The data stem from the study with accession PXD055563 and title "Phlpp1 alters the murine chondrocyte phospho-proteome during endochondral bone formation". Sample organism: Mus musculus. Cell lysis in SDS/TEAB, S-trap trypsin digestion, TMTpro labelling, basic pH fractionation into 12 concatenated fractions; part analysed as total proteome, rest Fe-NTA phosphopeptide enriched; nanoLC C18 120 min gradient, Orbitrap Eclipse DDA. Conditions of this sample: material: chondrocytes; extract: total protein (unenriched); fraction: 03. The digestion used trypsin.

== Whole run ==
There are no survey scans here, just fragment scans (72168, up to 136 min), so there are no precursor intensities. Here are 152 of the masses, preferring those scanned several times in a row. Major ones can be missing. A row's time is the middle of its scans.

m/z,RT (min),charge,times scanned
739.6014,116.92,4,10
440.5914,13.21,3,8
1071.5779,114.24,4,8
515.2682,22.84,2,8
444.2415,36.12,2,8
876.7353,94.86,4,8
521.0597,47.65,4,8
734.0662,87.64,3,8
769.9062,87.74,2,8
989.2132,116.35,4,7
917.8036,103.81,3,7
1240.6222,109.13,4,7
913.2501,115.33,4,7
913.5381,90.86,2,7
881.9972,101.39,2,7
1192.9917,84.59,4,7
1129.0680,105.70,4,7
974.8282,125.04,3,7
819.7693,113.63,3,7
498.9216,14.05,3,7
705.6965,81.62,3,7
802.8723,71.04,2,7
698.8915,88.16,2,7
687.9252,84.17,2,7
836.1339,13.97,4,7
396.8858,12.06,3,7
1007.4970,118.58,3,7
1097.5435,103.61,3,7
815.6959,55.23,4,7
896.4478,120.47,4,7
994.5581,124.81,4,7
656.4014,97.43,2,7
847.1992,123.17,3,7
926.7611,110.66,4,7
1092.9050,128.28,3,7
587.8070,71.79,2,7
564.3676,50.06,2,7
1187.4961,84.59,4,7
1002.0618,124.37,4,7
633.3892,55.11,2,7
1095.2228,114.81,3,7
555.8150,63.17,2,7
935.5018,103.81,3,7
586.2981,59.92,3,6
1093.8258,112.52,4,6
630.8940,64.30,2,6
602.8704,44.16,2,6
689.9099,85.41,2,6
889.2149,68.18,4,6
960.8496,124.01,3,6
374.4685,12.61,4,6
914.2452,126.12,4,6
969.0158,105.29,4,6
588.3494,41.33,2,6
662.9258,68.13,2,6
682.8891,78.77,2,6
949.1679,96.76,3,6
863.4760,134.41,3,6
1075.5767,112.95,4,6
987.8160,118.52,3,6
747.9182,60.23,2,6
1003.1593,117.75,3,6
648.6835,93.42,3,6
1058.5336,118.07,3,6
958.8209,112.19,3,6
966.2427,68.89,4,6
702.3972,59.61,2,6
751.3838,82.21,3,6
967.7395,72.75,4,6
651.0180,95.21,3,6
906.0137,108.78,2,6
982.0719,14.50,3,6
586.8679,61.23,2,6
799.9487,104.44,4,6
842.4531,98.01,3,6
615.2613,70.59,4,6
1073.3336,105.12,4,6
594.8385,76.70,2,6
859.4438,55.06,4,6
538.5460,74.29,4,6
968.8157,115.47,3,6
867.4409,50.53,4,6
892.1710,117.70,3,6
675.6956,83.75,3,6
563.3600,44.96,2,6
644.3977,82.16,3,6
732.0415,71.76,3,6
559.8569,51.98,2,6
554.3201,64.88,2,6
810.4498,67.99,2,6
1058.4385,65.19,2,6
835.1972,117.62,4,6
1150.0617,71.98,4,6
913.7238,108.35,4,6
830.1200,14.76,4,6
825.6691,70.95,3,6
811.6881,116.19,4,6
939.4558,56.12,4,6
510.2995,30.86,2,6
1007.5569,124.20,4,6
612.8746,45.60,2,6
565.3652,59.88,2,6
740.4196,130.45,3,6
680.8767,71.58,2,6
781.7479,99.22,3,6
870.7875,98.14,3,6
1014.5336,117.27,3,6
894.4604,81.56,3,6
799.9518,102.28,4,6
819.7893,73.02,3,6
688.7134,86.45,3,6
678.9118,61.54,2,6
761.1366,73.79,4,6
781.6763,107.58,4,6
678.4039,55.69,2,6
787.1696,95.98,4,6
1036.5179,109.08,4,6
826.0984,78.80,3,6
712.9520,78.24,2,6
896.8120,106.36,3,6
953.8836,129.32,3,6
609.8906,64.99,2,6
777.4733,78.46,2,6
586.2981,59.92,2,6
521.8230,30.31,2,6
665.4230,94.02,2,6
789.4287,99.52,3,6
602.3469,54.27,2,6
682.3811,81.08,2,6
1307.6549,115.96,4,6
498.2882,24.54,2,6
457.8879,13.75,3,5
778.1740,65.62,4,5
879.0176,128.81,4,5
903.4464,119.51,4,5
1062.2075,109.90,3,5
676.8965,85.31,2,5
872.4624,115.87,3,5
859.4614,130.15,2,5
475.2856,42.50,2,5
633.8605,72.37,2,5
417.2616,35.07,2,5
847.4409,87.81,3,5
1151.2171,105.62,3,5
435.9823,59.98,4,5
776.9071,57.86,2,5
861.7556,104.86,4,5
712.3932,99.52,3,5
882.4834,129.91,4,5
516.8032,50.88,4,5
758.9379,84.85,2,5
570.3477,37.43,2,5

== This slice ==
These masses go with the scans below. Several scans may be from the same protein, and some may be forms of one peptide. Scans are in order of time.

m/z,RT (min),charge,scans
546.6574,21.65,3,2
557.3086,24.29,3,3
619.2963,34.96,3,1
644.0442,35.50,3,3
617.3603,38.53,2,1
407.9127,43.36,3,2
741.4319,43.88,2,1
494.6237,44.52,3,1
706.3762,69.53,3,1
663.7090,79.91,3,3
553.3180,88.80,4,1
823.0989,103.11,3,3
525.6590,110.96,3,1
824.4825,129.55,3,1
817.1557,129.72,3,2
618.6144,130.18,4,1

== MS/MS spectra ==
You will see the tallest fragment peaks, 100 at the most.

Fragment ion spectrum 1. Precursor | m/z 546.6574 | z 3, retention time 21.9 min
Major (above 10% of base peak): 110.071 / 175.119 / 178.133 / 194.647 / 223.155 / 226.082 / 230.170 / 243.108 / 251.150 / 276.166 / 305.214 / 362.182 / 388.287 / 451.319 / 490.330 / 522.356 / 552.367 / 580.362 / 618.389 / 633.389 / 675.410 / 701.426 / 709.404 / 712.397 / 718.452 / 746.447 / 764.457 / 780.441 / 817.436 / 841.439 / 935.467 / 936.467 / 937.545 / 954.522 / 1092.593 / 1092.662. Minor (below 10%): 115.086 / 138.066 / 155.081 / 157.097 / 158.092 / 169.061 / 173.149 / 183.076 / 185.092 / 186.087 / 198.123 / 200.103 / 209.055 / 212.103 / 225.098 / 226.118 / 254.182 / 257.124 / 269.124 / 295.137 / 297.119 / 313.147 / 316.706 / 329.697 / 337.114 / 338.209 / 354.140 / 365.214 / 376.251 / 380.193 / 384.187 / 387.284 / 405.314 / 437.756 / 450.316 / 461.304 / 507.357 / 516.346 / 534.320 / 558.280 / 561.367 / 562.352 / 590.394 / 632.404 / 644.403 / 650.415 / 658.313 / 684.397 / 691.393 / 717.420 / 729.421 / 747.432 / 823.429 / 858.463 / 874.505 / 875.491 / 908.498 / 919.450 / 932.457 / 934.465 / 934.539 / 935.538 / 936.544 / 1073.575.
Fragment ions:
  451.319 y_1
  522.356 y_2
  650.415 y_3
  764.457 y_4
  490.330 b_2
  618.389 b_3
  675.410 b_4
  338.209 b_4 2+
  746.447 b_5
  874.505 b_6
  437.756 b_6 2+
  632.404 y_3-H2O
  633.389 y_3-NH3
  747.432 y_4-NH3
  875.491 y_5-NH3
  329.697 b_4-NH3 2+
  729.421 b_5-NH3
  365.214 b_5-NH3 2+
  405.314 a_1
  590.394 a_3
  718.452 a_5
  243.108 GQG internal
  257.124 QGA internal
  305.214 intact tag
Leading candidate: K[+304.2071]GQGAQNQAK[+304.2071], fairly confident or [+304.2071]-KGQGAQNQAK[+304.2071], doubtful
From: Ribosome-binding protein 1 (Rrbp1, Q99PL5)

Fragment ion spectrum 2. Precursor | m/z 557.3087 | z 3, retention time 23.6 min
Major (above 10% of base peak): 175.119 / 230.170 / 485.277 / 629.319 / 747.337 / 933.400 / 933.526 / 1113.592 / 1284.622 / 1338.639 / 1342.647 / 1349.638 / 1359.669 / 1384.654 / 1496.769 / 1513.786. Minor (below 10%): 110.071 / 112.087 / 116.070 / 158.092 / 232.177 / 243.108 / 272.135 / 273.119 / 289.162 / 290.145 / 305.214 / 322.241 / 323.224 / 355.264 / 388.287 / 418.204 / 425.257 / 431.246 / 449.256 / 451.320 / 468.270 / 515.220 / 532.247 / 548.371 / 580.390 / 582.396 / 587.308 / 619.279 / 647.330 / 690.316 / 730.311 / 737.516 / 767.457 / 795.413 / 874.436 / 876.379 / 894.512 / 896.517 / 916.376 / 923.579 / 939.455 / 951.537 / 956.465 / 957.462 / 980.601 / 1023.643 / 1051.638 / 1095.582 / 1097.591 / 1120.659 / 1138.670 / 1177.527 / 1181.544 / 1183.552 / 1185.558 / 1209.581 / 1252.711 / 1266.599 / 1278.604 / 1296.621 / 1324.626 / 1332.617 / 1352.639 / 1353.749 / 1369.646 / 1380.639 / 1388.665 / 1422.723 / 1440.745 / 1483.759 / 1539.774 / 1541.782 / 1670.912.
Fragment ions:
  175.119 y_1
  290.145 y_2
  418.204 y_3
  532.247 y_4
  619.279 y_5
  690.316 y_6
  747.337 y_7
  876.379 y_8
  933.400 y_9
  737.516 b_1
  923.579 b_3
  980.601 b_4
  1051.638 b_5
  1138.670 b_6
  1252.711 b_7
  158.092 y_1-NH3
  272.135 y_2-H2O
  273.119 y_2-NH3
  515.220 y_4-NH3
  730.311 y_7-NH3
  916.376 y_9-NH3
  1120.659 b_6-H2O
  1023.643 a_5
  112.087 immonium R-NH3
  305.214 intact tag
Leading candidate: [+304.2071]-K[+304.2071]GEGASNQN[+0.9840]R, fairly confident
From: Ribosome-binding protein 1 (Rrbp1, Q99PL5)

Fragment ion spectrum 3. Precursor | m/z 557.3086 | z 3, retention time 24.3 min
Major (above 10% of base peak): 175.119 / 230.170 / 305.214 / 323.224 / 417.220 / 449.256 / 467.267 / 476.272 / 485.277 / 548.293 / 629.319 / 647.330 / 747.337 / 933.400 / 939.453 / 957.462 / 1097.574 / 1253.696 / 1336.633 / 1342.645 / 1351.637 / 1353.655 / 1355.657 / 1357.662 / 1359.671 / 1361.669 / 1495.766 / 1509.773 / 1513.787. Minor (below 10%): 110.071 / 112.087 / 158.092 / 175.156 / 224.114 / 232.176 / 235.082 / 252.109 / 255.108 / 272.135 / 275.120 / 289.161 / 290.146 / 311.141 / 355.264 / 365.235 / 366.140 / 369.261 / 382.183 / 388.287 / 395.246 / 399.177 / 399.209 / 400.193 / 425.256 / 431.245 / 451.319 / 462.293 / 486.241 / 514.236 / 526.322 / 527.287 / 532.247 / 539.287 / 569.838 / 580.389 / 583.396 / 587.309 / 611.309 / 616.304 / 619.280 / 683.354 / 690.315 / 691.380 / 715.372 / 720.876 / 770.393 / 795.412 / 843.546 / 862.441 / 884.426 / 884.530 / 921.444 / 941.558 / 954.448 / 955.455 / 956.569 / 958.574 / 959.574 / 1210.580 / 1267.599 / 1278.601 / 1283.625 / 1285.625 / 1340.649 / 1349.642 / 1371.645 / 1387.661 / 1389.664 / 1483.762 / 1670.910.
Same precursor as scan 2. A modification may sit on another residue here, which would move the fragments between the two sites. Shared peaks include that scan's y_1, y_4, y_5, y_6, y_7 and y_9.
Fragment ions:
  175.119 y_1
  289.161 y_2
  417.220 y_3
  532.247 y_4
  619.280 y_5
  690.315 y_6
  747.337 y_7
  933.400 y_9
  369.261 b_1 2+
  462.293 b_3 2+
  526.322 b_5 2+
  569.838 b_6 2+
  1253.696 b_7
  691.380 b_8 2+
  158.092 y_1-NH3
  272.135 y_2-NH3
  399.209 y_3-H2O
  400.193 y_3-NH3
  514.236 y_4-H2O
  112.087 immonium R-NH3
  305.214 intact tag
Leading candidate: [+304.2071]-K[+304.2071]GEGASN[+0.9840]QNR, confident
From: Ribosome-binding protein 1 (Rrbp1, Q99PL5)

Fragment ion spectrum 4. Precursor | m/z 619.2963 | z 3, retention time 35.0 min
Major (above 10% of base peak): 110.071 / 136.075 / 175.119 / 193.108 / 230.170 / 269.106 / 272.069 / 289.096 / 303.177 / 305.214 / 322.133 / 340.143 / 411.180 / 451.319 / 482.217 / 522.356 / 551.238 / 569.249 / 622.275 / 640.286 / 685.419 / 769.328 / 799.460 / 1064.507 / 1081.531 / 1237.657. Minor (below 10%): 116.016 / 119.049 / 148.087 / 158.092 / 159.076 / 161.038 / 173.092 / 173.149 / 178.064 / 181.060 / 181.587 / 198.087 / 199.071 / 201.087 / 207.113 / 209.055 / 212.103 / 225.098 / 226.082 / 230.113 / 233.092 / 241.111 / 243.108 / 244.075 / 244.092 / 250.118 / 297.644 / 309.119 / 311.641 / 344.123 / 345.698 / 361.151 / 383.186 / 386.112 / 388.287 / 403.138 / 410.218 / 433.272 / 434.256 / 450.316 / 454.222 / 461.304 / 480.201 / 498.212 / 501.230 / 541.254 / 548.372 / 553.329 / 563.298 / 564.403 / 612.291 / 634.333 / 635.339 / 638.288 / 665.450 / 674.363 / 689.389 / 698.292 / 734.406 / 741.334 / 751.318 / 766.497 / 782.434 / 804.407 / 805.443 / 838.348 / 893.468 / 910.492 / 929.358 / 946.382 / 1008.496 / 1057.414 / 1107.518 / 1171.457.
Fragment ions:
  451.319 y_1
  522.356 y_2
  685.419 y_3
  799.460 y_4
  269.106 b_2
  340.143 b_3
  411.180 b_4
  482.217 b_5
  569.249 b_6
  640.286 b_7
  769.328 b_8
  929.358 b_9
  1057.414 b_10
  1171.457 b_11
  782.434 y_4-NH3
  910.492 y_5-NH3
  322.133 b_3-H2O
  551.238 b_6-H2O
  622.275 b_7-H2O
  311.641 b_7-H2O 2+
  751.318 b_8-H2O
  241.111 a_2
  383.186 a_4
  454.222 a_5
  541.254 a_6
  612.291 a_7
  741.334 a_8
  159.076 AS internal
  173.092 AE-CO internal
  201.087 AE internal
  212.103 AAS-H2O internal
  230.113 AAS internal
  243.108 QN internal
  289.096 C[+57.0215]Q internal
  403.138 C[+57.0215]QN internal
  110.071 immonium H
  136.075 immonium Y
  305.214 intact tag
Leading candidate: HMAAASAEC[+57.0215]QNYAK[+304.2071], confident
From: Ribosome-binding protein 1 (Rrbp1, Q99PL5)

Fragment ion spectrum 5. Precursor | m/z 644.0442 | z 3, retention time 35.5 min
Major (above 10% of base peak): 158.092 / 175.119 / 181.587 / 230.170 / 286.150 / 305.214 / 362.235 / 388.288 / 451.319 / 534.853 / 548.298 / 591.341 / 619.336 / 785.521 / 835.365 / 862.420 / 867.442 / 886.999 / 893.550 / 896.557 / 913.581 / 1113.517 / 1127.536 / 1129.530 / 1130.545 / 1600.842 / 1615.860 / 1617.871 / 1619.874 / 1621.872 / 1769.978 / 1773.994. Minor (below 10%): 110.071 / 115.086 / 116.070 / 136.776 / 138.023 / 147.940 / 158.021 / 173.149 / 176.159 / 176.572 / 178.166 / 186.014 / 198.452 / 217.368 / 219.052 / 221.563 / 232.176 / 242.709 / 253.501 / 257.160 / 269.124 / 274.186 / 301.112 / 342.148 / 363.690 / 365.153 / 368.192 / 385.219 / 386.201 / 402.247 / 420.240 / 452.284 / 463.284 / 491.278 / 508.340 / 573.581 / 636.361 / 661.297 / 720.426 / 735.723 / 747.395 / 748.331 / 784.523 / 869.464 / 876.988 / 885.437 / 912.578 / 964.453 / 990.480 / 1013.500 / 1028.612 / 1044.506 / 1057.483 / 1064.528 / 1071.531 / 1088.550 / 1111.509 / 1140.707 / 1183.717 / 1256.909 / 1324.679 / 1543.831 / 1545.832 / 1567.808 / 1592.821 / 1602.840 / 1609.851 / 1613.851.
Fragment ions:
  451.319 y_1
  534.853 y_4 2+
  1183.717 y_5
  720.426 y_8 2+
  362.235 b_1
  491.278 b_2
  548.298 b_3
  619.336 b_4
  747.395 b_5
  862.420 b_6
  990.480 b_7
  463.284 a_2
  591.341 a_4
  305.214 intact tag
Leading candidate: [+304.2071]-GEGAQN[+0.9840]QGK[+304.2071]K[+304.2071], fairly confident
From: Ribosome-binding protein 1 (Rrbp1, Q99PL5)

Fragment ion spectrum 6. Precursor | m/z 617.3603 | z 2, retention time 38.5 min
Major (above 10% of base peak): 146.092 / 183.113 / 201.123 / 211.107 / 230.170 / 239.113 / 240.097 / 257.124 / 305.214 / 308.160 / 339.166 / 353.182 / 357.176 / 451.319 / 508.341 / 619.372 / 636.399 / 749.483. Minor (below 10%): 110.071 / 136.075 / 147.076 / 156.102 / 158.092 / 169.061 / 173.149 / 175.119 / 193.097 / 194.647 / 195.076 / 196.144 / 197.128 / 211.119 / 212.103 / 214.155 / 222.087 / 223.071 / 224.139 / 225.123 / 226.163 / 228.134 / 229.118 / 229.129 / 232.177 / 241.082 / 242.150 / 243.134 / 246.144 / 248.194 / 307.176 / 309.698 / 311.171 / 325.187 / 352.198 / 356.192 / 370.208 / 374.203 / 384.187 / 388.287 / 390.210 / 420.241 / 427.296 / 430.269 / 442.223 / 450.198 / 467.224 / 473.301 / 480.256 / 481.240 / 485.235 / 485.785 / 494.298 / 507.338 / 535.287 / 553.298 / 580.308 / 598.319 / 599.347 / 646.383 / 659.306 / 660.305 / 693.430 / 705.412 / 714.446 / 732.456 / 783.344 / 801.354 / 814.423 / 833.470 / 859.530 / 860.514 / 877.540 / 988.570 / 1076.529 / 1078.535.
Fragment ions:
  451.319 y_1
  508.341 y_2
  636.399 y_3
  749.483 y_4
  877.540 y_5
  229.118 b_2
  357.176 b_3
  485.235 b_4
  598.319 b_5
  619.372 y_3-NH3
  732.456 y_4-NH3
  860.514 y_5-NH3
  988.570 y_6-NH3
  211.107 b_2-H2O
  339.166 b_3-H2O
  467.224 b_4-H2O
  580.308 b_5-H2O
  201.123 a_2
  214.155 QL-CO internal
  228.134 VQ internal
  229.129 QQ-CO internal
  242.150 QL internal
  257.124 QQ internal
  356.192 VQQ internal
  370.208 QQL internal
  305.214 intact tag
Leading candidate: EVQQLQGK[+304.2071], confident
From: Ribosome-binding protein 1 (Rrbp1, Q99PL5)

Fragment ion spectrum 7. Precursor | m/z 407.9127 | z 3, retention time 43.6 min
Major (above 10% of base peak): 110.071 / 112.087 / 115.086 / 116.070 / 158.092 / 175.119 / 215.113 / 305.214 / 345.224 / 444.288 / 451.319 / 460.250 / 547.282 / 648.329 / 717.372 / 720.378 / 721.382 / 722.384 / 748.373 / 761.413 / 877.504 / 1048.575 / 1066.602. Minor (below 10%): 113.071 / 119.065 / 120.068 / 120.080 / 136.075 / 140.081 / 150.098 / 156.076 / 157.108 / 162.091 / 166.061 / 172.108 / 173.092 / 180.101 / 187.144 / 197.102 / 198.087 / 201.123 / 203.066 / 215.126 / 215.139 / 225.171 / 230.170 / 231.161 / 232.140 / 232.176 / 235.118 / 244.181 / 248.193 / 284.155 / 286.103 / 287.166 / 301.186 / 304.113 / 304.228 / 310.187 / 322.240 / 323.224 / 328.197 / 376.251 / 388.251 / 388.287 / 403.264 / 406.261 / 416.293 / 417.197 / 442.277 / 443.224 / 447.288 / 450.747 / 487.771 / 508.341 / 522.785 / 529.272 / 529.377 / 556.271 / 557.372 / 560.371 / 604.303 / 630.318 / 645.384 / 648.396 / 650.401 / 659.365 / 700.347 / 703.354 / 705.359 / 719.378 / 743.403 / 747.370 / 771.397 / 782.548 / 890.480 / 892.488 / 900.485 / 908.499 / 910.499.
Fragment ions:
  175.119 y_1
  232.140 y_2
  345.224 y_3
  460.250 y_4
  547.282 y_5
  648.329 y_6
  761.413 y_7
  231.161 b_1 2+
  877.504 b_5
  157.108 y_1-H2O
  158.092 y_1-NH3
  215.113 y_2-NH3
  328.197 y_3-NH3
  443.224 y_4-NH3
  529.272 y_5-H2O
  630.318 y_6-H2O
  743.403 y_7-H2O
  557.372 b_2-NH3
  187.144 LT-CO internal
  203.066 SD internal
  215.139 LT internal
  286.103 TSD-H2O internal
  304.113 TSD internal
  417.197 LTSD internal
  112.087 immonium R-NH3
  305.214 intact tag
Leading candidate: [+304.2071]-RLTSDLGR, confident
From: Ribosome-binding protein 1 (Rrbp1, Q99PL5)

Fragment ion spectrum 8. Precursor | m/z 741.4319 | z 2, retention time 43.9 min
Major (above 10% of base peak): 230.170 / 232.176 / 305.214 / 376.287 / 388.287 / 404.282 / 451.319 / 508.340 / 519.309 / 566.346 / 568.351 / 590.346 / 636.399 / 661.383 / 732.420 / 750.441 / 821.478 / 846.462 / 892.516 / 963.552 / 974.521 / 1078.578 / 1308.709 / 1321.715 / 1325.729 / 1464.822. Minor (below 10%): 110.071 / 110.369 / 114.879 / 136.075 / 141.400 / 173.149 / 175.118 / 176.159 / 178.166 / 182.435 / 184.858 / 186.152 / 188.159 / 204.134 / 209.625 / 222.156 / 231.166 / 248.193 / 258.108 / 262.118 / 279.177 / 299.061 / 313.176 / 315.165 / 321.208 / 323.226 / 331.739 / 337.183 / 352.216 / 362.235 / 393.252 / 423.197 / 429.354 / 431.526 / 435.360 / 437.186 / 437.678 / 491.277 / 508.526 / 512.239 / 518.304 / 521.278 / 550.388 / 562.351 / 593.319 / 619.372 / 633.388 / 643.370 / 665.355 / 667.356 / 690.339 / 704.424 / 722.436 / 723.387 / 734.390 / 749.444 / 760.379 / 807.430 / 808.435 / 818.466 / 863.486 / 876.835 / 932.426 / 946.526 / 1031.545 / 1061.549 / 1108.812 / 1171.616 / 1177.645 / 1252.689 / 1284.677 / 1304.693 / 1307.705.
Fragment ions:
  451.319 y_1
  508.340 y_2
  636.399 y_3
  750.441 y_4
  821.478 y_5
  892.516 y_6
  963.552 y_7
  1078.578 y_8
  404.282 b_1
  519.309 b_2
  590.346 b_3
  661.383 b_4
  732.420 b_5
  846.462 b_6
  974.521 b_7
  1031.545 b_8
  619.372 y_3-NH3
  946.526 y_7-NH3
  1061.549 y_8-NH3
  643.370 b_4-H2O
  376.287 a_1
  562.351 a_3
  633.388 a_4
  704.424 a_5
  818.466 a_6
  258.108 DAA internal
  305.214 intact tag
Leading candidate: [+304.2071]-VDAAANQGK[+304.2071], confident
From: Ribosome-binding protein 1 (Rrbp1, Q99PL5)

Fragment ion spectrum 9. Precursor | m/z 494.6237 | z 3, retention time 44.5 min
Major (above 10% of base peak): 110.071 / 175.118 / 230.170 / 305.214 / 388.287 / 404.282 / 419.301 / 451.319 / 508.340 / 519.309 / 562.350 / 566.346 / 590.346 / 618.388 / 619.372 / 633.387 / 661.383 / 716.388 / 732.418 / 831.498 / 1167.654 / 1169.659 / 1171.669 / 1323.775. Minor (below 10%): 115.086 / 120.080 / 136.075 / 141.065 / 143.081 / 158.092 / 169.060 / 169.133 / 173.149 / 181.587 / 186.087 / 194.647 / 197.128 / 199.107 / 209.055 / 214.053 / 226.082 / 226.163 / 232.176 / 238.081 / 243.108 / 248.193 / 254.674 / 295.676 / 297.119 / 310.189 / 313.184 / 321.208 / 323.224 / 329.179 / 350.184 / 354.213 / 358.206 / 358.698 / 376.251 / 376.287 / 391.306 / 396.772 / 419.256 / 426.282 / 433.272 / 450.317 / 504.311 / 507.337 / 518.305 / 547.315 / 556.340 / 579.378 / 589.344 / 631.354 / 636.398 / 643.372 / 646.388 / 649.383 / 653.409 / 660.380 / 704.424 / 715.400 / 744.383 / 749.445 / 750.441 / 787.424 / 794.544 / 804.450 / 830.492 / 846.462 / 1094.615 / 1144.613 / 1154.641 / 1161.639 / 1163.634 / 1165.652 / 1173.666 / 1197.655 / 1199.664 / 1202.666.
The same neutral mass as scan 8, in a different charge state. Shared peaks include that scan's b_3, b_4, b_5, b_6, y_1, y_2, y_3 and y_4.
Fragment ions:
  451.319 y_1
  226.163 y_1 2+
  508.340 y_2
  254.674 y_2 2+
  636.398 y_3
  750.441 y_4
  404.282 b_1
  519.309 b_2
  590.346 b_3
  661.383 b_4
  732.418 b_5
  846.462 b_6
  618.388 y_3-H2O
  619.372 y_3-NH3
  310.189 y_3-NH3 2+
  804.450 y_5-NH3
  643.372 b_4-H2O
  376.287 a_1
  562.350 a_3
  633.387 a_4
  704.424 a_5
  115.086 AA-CO internal
  143.081 AA internal
  158.092 AN-CO internal
  186.087 AN internal
  243.108 NQ internal
  305.214 intact tag
Leading candidate: [+304.2071]-VDAAANQGK[+304.2071], confident
From: Ribosome-binding protein 1 (Rrbp1, Q99PL5)

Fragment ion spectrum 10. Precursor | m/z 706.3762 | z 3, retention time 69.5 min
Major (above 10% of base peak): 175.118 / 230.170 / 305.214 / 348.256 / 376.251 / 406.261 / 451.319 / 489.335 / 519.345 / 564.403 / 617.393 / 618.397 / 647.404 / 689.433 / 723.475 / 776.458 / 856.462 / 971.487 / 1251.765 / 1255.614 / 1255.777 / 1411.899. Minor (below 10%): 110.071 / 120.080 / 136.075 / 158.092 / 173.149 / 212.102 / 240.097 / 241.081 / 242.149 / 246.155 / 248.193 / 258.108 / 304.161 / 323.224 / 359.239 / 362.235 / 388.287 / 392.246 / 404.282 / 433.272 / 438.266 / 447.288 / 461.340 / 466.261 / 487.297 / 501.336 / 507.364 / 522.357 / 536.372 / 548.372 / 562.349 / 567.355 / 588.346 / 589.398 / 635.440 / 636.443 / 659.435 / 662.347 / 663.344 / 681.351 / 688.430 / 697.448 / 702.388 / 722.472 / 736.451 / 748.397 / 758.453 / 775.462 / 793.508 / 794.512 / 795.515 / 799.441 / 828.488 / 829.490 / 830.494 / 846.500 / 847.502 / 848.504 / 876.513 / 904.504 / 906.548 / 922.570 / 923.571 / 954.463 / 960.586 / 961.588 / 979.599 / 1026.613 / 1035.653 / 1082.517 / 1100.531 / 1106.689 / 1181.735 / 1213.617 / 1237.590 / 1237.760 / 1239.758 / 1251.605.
Fragment ions:
  175.118 y_1
  246.155 y_2
  359.239 y_3
  487.297 y_4
  588.346 y_5
  702.388 y_6
  799.441 y_7
  856.462 y_8
  971.487 y_9
  1100.531 y_10
  1213.617 y_11
  406.261 b_1
  519.345 b_2
  647.404 b_3
  904.504 b_5
  158.092 y_1-NH3
  954.463 y_9-NH3
  1082.517 y_10-H2O
  501.336 b_2-H2O
  876.513 a_5
  305.214 intact tag
Leading candidate: [+304.2071]-TLQEQLEN[+0.9840]GPNTQLAR, confident
From: Ribosome-binding protein 1 (Rrbp1, Q99PL5)

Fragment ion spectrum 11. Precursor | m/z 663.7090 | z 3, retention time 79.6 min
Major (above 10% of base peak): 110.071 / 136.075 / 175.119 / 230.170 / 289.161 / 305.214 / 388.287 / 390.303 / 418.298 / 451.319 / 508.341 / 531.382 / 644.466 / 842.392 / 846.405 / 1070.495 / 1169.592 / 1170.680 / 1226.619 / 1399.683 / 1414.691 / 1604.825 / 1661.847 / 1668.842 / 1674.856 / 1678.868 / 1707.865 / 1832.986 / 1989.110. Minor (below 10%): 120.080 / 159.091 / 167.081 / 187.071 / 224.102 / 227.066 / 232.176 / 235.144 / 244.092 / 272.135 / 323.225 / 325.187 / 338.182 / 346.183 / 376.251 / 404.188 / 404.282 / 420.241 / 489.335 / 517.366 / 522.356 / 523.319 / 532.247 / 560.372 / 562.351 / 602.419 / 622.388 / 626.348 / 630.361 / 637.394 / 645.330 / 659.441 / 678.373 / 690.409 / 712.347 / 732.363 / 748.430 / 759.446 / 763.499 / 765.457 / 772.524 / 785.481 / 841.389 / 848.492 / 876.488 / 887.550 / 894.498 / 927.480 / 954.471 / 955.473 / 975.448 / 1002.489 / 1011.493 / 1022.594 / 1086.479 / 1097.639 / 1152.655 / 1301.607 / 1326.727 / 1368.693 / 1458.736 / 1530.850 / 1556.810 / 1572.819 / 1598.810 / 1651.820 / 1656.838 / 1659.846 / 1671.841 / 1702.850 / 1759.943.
Fragment ions:
  451.319 y_1
  522.356 y_2
  763.499 y_5
  1458.736 y_11
  418.298 b_1
  531.382 b_2
  602.419 b_3
  1226.619 b_8
  1368.693 b_10
  390.303 a_1
  1989.110 precursor
  305.214 intact tag
Leading candidate: [+304.2071]-LLATEQEDAAVAK[+304.2071] plus a sodium ion in place of a proton (+21.982 Da), site not determined, tentative
From: Ribosome-binding protein 1 (Rrbp1, Q99PL5), if the peptide is right

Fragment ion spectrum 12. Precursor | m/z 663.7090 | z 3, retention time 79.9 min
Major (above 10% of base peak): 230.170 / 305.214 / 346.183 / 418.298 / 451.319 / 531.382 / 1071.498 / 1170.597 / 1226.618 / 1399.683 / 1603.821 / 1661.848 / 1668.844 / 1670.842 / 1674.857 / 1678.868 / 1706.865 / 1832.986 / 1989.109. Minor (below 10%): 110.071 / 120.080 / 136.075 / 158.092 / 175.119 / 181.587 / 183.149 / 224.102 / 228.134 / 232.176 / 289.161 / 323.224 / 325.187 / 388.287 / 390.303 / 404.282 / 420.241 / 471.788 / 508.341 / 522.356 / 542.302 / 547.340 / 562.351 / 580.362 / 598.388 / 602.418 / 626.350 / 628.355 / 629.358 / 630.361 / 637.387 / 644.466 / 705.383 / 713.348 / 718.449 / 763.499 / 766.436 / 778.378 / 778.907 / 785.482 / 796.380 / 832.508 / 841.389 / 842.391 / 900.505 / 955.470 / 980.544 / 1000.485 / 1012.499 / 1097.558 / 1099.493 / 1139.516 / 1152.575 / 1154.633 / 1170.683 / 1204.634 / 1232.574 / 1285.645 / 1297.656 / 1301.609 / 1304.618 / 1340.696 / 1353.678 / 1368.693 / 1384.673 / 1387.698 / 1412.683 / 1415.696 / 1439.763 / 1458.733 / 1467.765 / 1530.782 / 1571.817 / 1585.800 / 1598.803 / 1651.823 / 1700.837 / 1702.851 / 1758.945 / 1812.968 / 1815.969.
Fragment ions:
  451.319 y_1
  522.356 y_2
  763.499 y_5
  900.505 y_6
  1387.698 y_10
  1458.733 y_11
  1571.817 y_12
  418.298 b_1
  531.382 b_2
  602.418 b_3
  832.508 b_5
  1226.618 b_8
  1297.656 b_9
  1368.693 b_10
  1467.765 b_11
  390.303 a_1
  1340.696 a_10
  1439.763 a_11
  1989.109 precursor
  305.214 intact tag
Leading candidate: [+304.2071]-LLATEQEDAAVAK[+304.2071] plus a sodium ion in place of a proton (+21.982 Da), site not determined, tentative
From: Ribosome-binding protein 1 (Rrbp1, Q99PL5), if the peptide is right

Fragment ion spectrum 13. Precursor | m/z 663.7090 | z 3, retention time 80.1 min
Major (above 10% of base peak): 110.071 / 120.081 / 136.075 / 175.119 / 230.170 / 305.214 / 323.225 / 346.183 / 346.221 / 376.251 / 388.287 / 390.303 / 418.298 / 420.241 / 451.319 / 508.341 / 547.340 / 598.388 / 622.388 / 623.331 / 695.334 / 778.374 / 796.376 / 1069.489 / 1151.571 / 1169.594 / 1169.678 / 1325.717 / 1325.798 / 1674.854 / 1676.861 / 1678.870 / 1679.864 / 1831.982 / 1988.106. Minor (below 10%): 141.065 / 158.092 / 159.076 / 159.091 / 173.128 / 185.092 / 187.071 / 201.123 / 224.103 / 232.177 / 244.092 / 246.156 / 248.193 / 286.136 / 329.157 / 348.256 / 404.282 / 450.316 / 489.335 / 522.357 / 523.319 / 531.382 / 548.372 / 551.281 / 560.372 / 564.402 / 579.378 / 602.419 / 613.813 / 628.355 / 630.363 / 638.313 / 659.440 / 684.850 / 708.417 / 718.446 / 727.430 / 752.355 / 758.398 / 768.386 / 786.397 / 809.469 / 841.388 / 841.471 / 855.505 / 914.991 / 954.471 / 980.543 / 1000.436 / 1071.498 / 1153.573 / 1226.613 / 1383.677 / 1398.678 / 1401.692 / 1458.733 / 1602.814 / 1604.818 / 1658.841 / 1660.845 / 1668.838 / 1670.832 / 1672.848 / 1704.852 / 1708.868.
Fragment ions:
  451.319 y_1
  522.357 y_2
  1458.733 y_11
  418.298 b_1
  531.382 b_2
  602.419 b_3
  1226.613 b_8
  390.303 a_1
  305.214 intact tag
Leading candidate: [+304.2071]-LLATEQEDAAVAK[+304.2071] plus a sodium ion in place of a proton (+21.982 Da), site not determined, tentative
From: Ribosome-binding protein 1 (Rrbp1, Q99PL5), if the peptide is right

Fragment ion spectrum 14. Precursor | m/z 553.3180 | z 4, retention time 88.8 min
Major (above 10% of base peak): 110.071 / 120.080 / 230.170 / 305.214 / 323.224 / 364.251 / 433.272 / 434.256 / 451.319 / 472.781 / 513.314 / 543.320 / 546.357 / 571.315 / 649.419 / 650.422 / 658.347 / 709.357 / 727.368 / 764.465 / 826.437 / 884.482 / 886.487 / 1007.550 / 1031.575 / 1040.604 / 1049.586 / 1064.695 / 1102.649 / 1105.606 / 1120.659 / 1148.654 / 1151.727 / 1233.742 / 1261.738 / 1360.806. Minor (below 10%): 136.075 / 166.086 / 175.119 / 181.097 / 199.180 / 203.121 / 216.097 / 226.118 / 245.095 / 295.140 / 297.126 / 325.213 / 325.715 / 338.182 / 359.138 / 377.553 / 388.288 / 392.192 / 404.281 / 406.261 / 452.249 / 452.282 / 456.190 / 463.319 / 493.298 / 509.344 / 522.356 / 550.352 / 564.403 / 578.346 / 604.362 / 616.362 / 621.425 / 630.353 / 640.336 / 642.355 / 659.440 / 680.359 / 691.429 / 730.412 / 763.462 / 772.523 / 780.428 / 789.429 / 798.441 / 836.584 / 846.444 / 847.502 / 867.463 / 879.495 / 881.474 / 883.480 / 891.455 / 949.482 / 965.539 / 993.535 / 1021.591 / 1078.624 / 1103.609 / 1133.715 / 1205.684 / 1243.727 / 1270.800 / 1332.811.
Fragment ions:
  451.319 y_1
  522.356 y_2
  433.272 b_1
  546.357 b_2
  659.440 b_3
  772.523 b_4
  305.214 intact tag
Leading candidate: [+304.2071]-QLLLESQSQLDEAK[+304.2071], fairly confident
From: Ribosome-binding protein 1 (Rrbp1, Q99PL5)

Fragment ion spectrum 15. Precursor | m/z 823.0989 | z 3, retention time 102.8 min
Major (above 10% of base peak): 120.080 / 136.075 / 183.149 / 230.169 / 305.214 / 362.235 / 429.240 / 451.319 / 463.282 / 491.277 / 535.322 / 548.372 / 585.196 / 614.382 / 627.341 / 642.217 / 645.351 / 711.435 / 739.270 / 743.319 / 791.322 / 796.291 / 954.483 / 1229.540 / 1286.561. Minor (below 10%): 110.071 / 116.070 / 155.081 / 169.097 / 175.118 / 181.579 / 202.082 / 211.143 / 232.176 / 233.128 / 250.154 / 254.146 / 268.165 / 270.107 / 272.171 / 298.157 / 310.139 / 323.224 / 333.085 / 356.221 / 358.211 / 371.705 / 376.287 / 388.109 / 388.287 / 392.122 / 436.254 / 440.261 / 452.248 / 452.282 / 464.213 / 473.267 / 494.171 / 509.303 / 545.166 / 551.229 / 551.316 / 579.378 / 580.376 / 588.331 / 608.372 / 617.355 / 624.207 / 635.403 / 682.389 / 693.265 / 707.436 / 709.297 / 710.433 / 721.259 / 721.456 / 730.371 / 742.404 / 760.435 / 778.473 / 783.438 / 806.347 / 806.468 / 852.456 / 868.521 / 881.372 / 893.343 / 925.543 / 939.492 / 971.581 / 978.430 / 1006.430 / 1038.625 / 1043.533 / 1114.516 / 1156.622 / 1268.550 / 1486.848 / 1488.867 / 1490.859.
Fragment ions:
  451.319 y_1
  614.382 y_2
  711.435 y_3
  356.221 y_3 2+
  971.581 y_5
  362.235 b_1
  491.277 b_2
  588.331 b_3
  645.351 b_4
  742.404 b_5
  954.483 b_7
  1114.516 b_8
  1229.540 b_9
  1286.561 b_10
  473.267 b_2-H2O
  627.341 b_4-H2O
  1268.550 b_10-H2O
  463.282 a_2
  617.355 a_4
  155.081 PG internal
  183.149 PL-CO internal
  211.143 PL internal
  268.165 GPL internal
  270.107 DGP internal
  310.139 PPD internal
  333.085 C[+57.0215]DG internal
  358.211 PLF internal
  464.213 PGPPD internal
  545.166 PDC[+57.0215]DG internal
  585.196 PPDC[+57.0215]D internal
  642.217 PPDC[+57.0215]DG internal
  120.080 immonium F
  136.075 immonium Y
  305.214 intact tag
Leading candidate: [+304.2071]-GEPGPPDC[+57.0215]DGPLFLPYK[+304.2071], confident
From: Ribosome-binding protein 1 (Rrbp1, Q99PL5)

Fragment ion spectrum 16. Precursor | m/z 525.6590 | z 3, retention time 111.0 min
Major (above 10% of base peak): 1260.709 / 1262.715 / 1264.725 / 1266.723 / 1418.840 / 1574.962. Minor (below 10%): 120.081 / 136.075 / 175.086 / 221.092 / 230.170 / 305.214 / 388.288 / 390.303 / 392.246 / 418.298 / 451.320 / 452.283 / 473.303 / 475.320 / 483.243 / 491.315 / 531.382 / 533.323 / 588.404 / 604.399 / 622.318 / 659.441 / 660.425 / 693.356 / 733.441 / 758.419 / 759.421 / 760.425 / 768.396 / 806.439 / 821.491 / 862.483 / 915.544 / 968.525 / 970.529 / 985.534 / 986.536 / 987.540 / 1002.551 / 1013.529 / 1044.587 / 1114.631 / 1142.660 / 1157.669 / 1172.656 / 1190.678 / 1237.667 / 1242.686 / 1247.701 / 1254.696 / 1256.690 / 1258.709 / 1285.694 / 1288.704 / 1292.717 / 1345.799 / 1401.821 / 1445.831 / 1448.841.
Fragment ions:
  451.320 y_1
  915.544 y_5
  1044.587 y_6
  1157.669 y_7
  418.298 b_1
  531.382 b_2
  660.425 b_3
  390.303 a_1
  1574.962 precursor
  305.214 intact tag
Leading candidate: [+304.2071]-LIEILSEK[+304.2071] plus a sodium ion in place of a proton (+21.982 Da), site not determined, tentative
From: Ribosome-binding protein 1 (Rrbp1, Q99PL5), if the peptide is right

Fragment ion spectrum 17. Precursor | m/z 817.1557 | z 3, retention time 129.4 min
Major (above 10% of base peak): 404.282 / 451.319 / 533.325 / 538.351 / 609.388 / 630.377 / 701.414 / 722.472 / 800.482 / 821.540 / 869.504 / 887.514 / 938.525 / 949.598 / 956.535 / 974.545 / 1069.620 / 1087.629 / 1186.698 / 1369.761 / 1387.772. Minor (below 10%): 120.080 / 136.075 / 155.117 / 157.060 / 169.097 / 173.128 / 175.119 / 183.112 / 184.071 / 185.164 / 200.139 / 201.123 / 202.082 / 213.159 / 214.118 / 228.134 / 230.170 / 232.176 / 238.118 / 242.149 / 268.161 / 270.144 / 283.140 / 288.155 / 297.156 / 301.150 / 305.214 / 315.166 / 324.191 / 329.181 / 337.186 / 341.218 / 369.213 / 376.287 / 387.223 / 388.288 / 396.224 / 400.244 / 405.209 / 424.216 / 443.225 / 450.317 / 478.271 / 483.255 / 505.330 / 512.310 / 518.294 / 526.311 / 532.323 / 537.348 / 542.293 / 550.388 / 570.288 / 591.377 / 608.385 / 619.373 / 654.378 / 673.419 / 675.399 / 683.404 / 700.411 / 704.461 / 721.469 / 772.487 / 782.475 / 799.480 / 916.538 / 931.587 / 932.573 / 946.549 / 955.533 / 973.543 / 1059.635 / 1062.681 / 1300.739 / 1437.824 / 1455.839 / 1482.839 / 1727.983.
Fragment ions:
  451.319 y_1
  538.351 y_2
  609.388 y_3
  722.472 y_4
  821.540 y_5
  949.598 y_6
  1062.681 y_7
  404.282 b_1
  533.325 b_2
  630.377 b_3
  701.414 b_4
  800.482 b_5
  887.514 b_6
  974.545 b_7
  1087.629 b_8
  1186.698 b_9
  1300.739 b_10
  1387.772 b_11
  1727.983 b_14
  591.377 y_3-H2O
  704.461 y_4-H2O
  931.587 y_6-H2O
  932.573 y_6-NH3
  683.404 b_4-H2O
  782.475 b_5-H2O
  869.504 b_6-H2O
  956.535 b_7-H2O
  1069.620 b_8-H2O
  1369.761 b_11-H2O
  1482.839 b_12-H2O
  376.287 a_1
  505.330 a_2
  673.419 a_4
  772.487 a_5
  946.549 a_7
  1059.635 a_8
  169.097 PA internal
  173.128 SI-CO internal
  183.112 SI-H2O internal
  184.071 NS-H2O internal
  185.164 IV-CO internal
  200.139 QV-CO internal
  201.123 SI internal
  202.082 NS internal
  213.159 IV internal
  214.118 VN internal
  228.134 QV internal
  242.149 IQ internal
  270.144 SSI-H2O internal
  283.140 VNS-H2O internal
  288.155 SSI internal
  297.156 NSI-H2O internal
  301.150 VNS internal
  315.166 NSI internal
  329.181 SIQ internal
  341.218 IQV internal
  387.223 VSSI internal
  443.225 NSIQ internal
  305.214 intact tag
Leading candidate: [+304.2071]-VEPAVSSIVNSIQVLASK[+304.2071], confident
From: Ribosome-binding protein 1 (Rrbp1, Q99PL5)

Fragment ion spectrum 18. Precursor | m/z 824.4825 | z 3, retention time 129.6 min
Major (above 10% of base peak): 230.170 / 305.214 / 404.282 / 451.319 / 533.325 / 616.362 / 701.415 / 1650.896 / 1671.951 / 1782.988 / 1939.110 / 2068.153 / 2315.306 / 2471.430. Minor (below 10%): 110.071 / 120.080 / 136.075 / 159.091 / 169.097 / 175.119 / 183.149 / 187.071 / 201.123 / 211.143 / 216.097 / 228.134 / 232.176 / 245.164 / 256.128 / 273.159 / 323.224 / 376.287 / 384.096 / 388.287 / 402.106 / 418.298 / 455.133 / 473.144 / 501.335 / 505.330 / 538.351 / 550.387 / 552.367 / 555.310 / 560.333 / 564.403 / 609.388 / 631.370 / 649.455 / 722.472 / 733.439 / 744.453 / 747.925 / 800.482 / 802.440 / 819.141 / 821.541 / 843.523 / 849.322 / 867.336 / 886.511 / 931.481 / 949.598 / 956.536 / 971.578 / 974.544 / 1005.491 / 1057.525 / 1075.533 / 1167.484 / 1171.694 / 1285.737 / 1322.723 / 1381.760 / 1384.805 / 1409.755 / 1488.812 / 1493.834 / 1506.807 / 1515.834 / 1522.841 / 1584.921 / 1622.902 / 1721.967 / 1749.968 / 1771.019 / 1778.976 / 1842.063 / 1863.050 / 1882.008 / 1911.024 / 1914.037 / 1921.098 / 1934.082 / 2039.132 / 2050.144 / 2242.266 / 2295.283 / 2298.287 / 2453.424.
Fragment ions: none
Leading candidate: unidentified

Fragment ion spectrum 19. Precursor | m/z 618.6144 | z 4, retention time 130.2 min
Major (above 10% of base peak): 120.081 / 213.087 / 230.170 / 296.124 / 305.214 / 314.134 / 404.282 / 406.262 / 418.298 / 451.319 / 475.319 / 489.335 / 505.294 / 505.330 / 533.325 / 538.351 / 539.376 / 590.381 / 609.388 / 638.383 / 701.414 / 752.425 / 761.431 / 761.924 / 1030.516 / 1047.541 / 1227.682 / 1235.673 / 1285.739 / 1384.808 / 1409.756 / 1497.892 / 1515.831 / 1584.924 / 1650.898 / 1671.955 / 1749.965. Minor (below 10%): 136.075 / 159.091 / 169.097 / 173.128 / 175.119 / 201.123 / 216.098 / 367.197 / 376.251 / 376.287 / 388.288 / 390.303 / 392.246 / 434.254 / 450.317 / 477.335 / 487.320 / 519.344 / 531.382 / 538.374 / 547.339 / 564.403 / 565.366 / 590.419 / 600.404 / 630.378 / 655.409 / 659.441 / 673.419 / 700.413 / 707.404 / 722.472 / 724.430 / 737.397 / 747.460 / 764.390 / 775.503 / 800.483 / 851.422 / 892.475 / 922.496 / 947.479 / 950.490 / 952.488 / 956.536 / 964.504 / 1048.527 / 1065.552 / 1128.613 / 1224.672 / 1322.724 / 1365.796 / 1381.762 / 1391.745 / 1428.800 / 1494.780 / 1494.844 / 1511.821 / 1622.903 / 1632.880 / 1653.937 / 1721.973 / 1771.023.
Fragment ions: none
Leading candidate: unknown

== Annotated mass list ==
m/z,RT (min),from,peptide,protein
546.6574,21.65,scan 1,K[+304.2071]GQGAQNQAK[+304.2071] (site uncertain),Rrbp1
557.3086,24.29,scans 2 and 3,[+304.2071]-K[+304.2071]GEGASN[+0.9840]QNR,Rrbp1
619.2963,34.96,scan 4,HMAAASAEC[+57.0215]QNYAK[+304.2071],Rrbp1
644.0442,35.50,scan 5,[+304.2071]-GEGAQN[+0.9840]QGK[+304.2071]K[+304.2071],Rrbp1
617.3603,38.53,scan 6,EVQQLQGK[+304.2071],Rrbp1
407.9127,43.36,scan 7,[+304.2071]-RLTSDLGR,Rrbp1
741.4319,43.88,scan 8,[+304.2071]-VDAAANQGK[+304.2071],Rrbp1
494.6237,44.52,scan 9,[+304.2071]-VDAAANQGK[+304.2071],Rrbp1
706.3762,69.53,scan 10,[+304.2071]-TLQEQLEN[+0.9840]GPNTQLAR,Rrbp1
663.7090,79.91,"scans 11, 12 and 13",[+304.2071]-LLATEQEDAAVAK[+304.2071] with a sodium ion in place of a proton (+21.982 Da); the site is not settled (only a guess),"Rrbp1, if the peptide is right"
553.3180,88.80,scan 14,[+304.2071]-QLLLESQSQLDEAK[+304.2071],Rrbp1
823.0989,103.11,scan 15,[+304.2071]-GEPGPPDC[+57.0215]DGPLFLPYK[+304.2071],Rrbp1
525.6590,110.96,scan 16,[+304.2071]-LIEILSEK[+304.2071] with a sodium ion in place of a proton (+21.982 Da); the site is not settled (only a guess),"Rrbp1, if the peptide is right"
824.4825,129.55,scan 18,unlabelled,-
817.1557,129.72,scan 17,[+304.2071]-VEPAVSSIVNSIQVLASK[+304.2071],Rrbp1
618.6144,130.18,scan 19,unlabelled,-

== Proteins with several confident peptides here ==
- Scans 1, 2, 3, 4, 5, 6, 7, 8, 9, 10, 14, 15 and 17: 11 peptides of Ribosome-binding protein 1 (Rrbp1, Q99PL5). These scans cover residues 149-166, 200-209, 211-220, 732-741, 793-801, 838-854, 975-982, 985-1000, 1407-1420, 1427-1440 and 1553-1560 of its 1605 residues. Scans 11, 12, 13 and 16 may belong here too.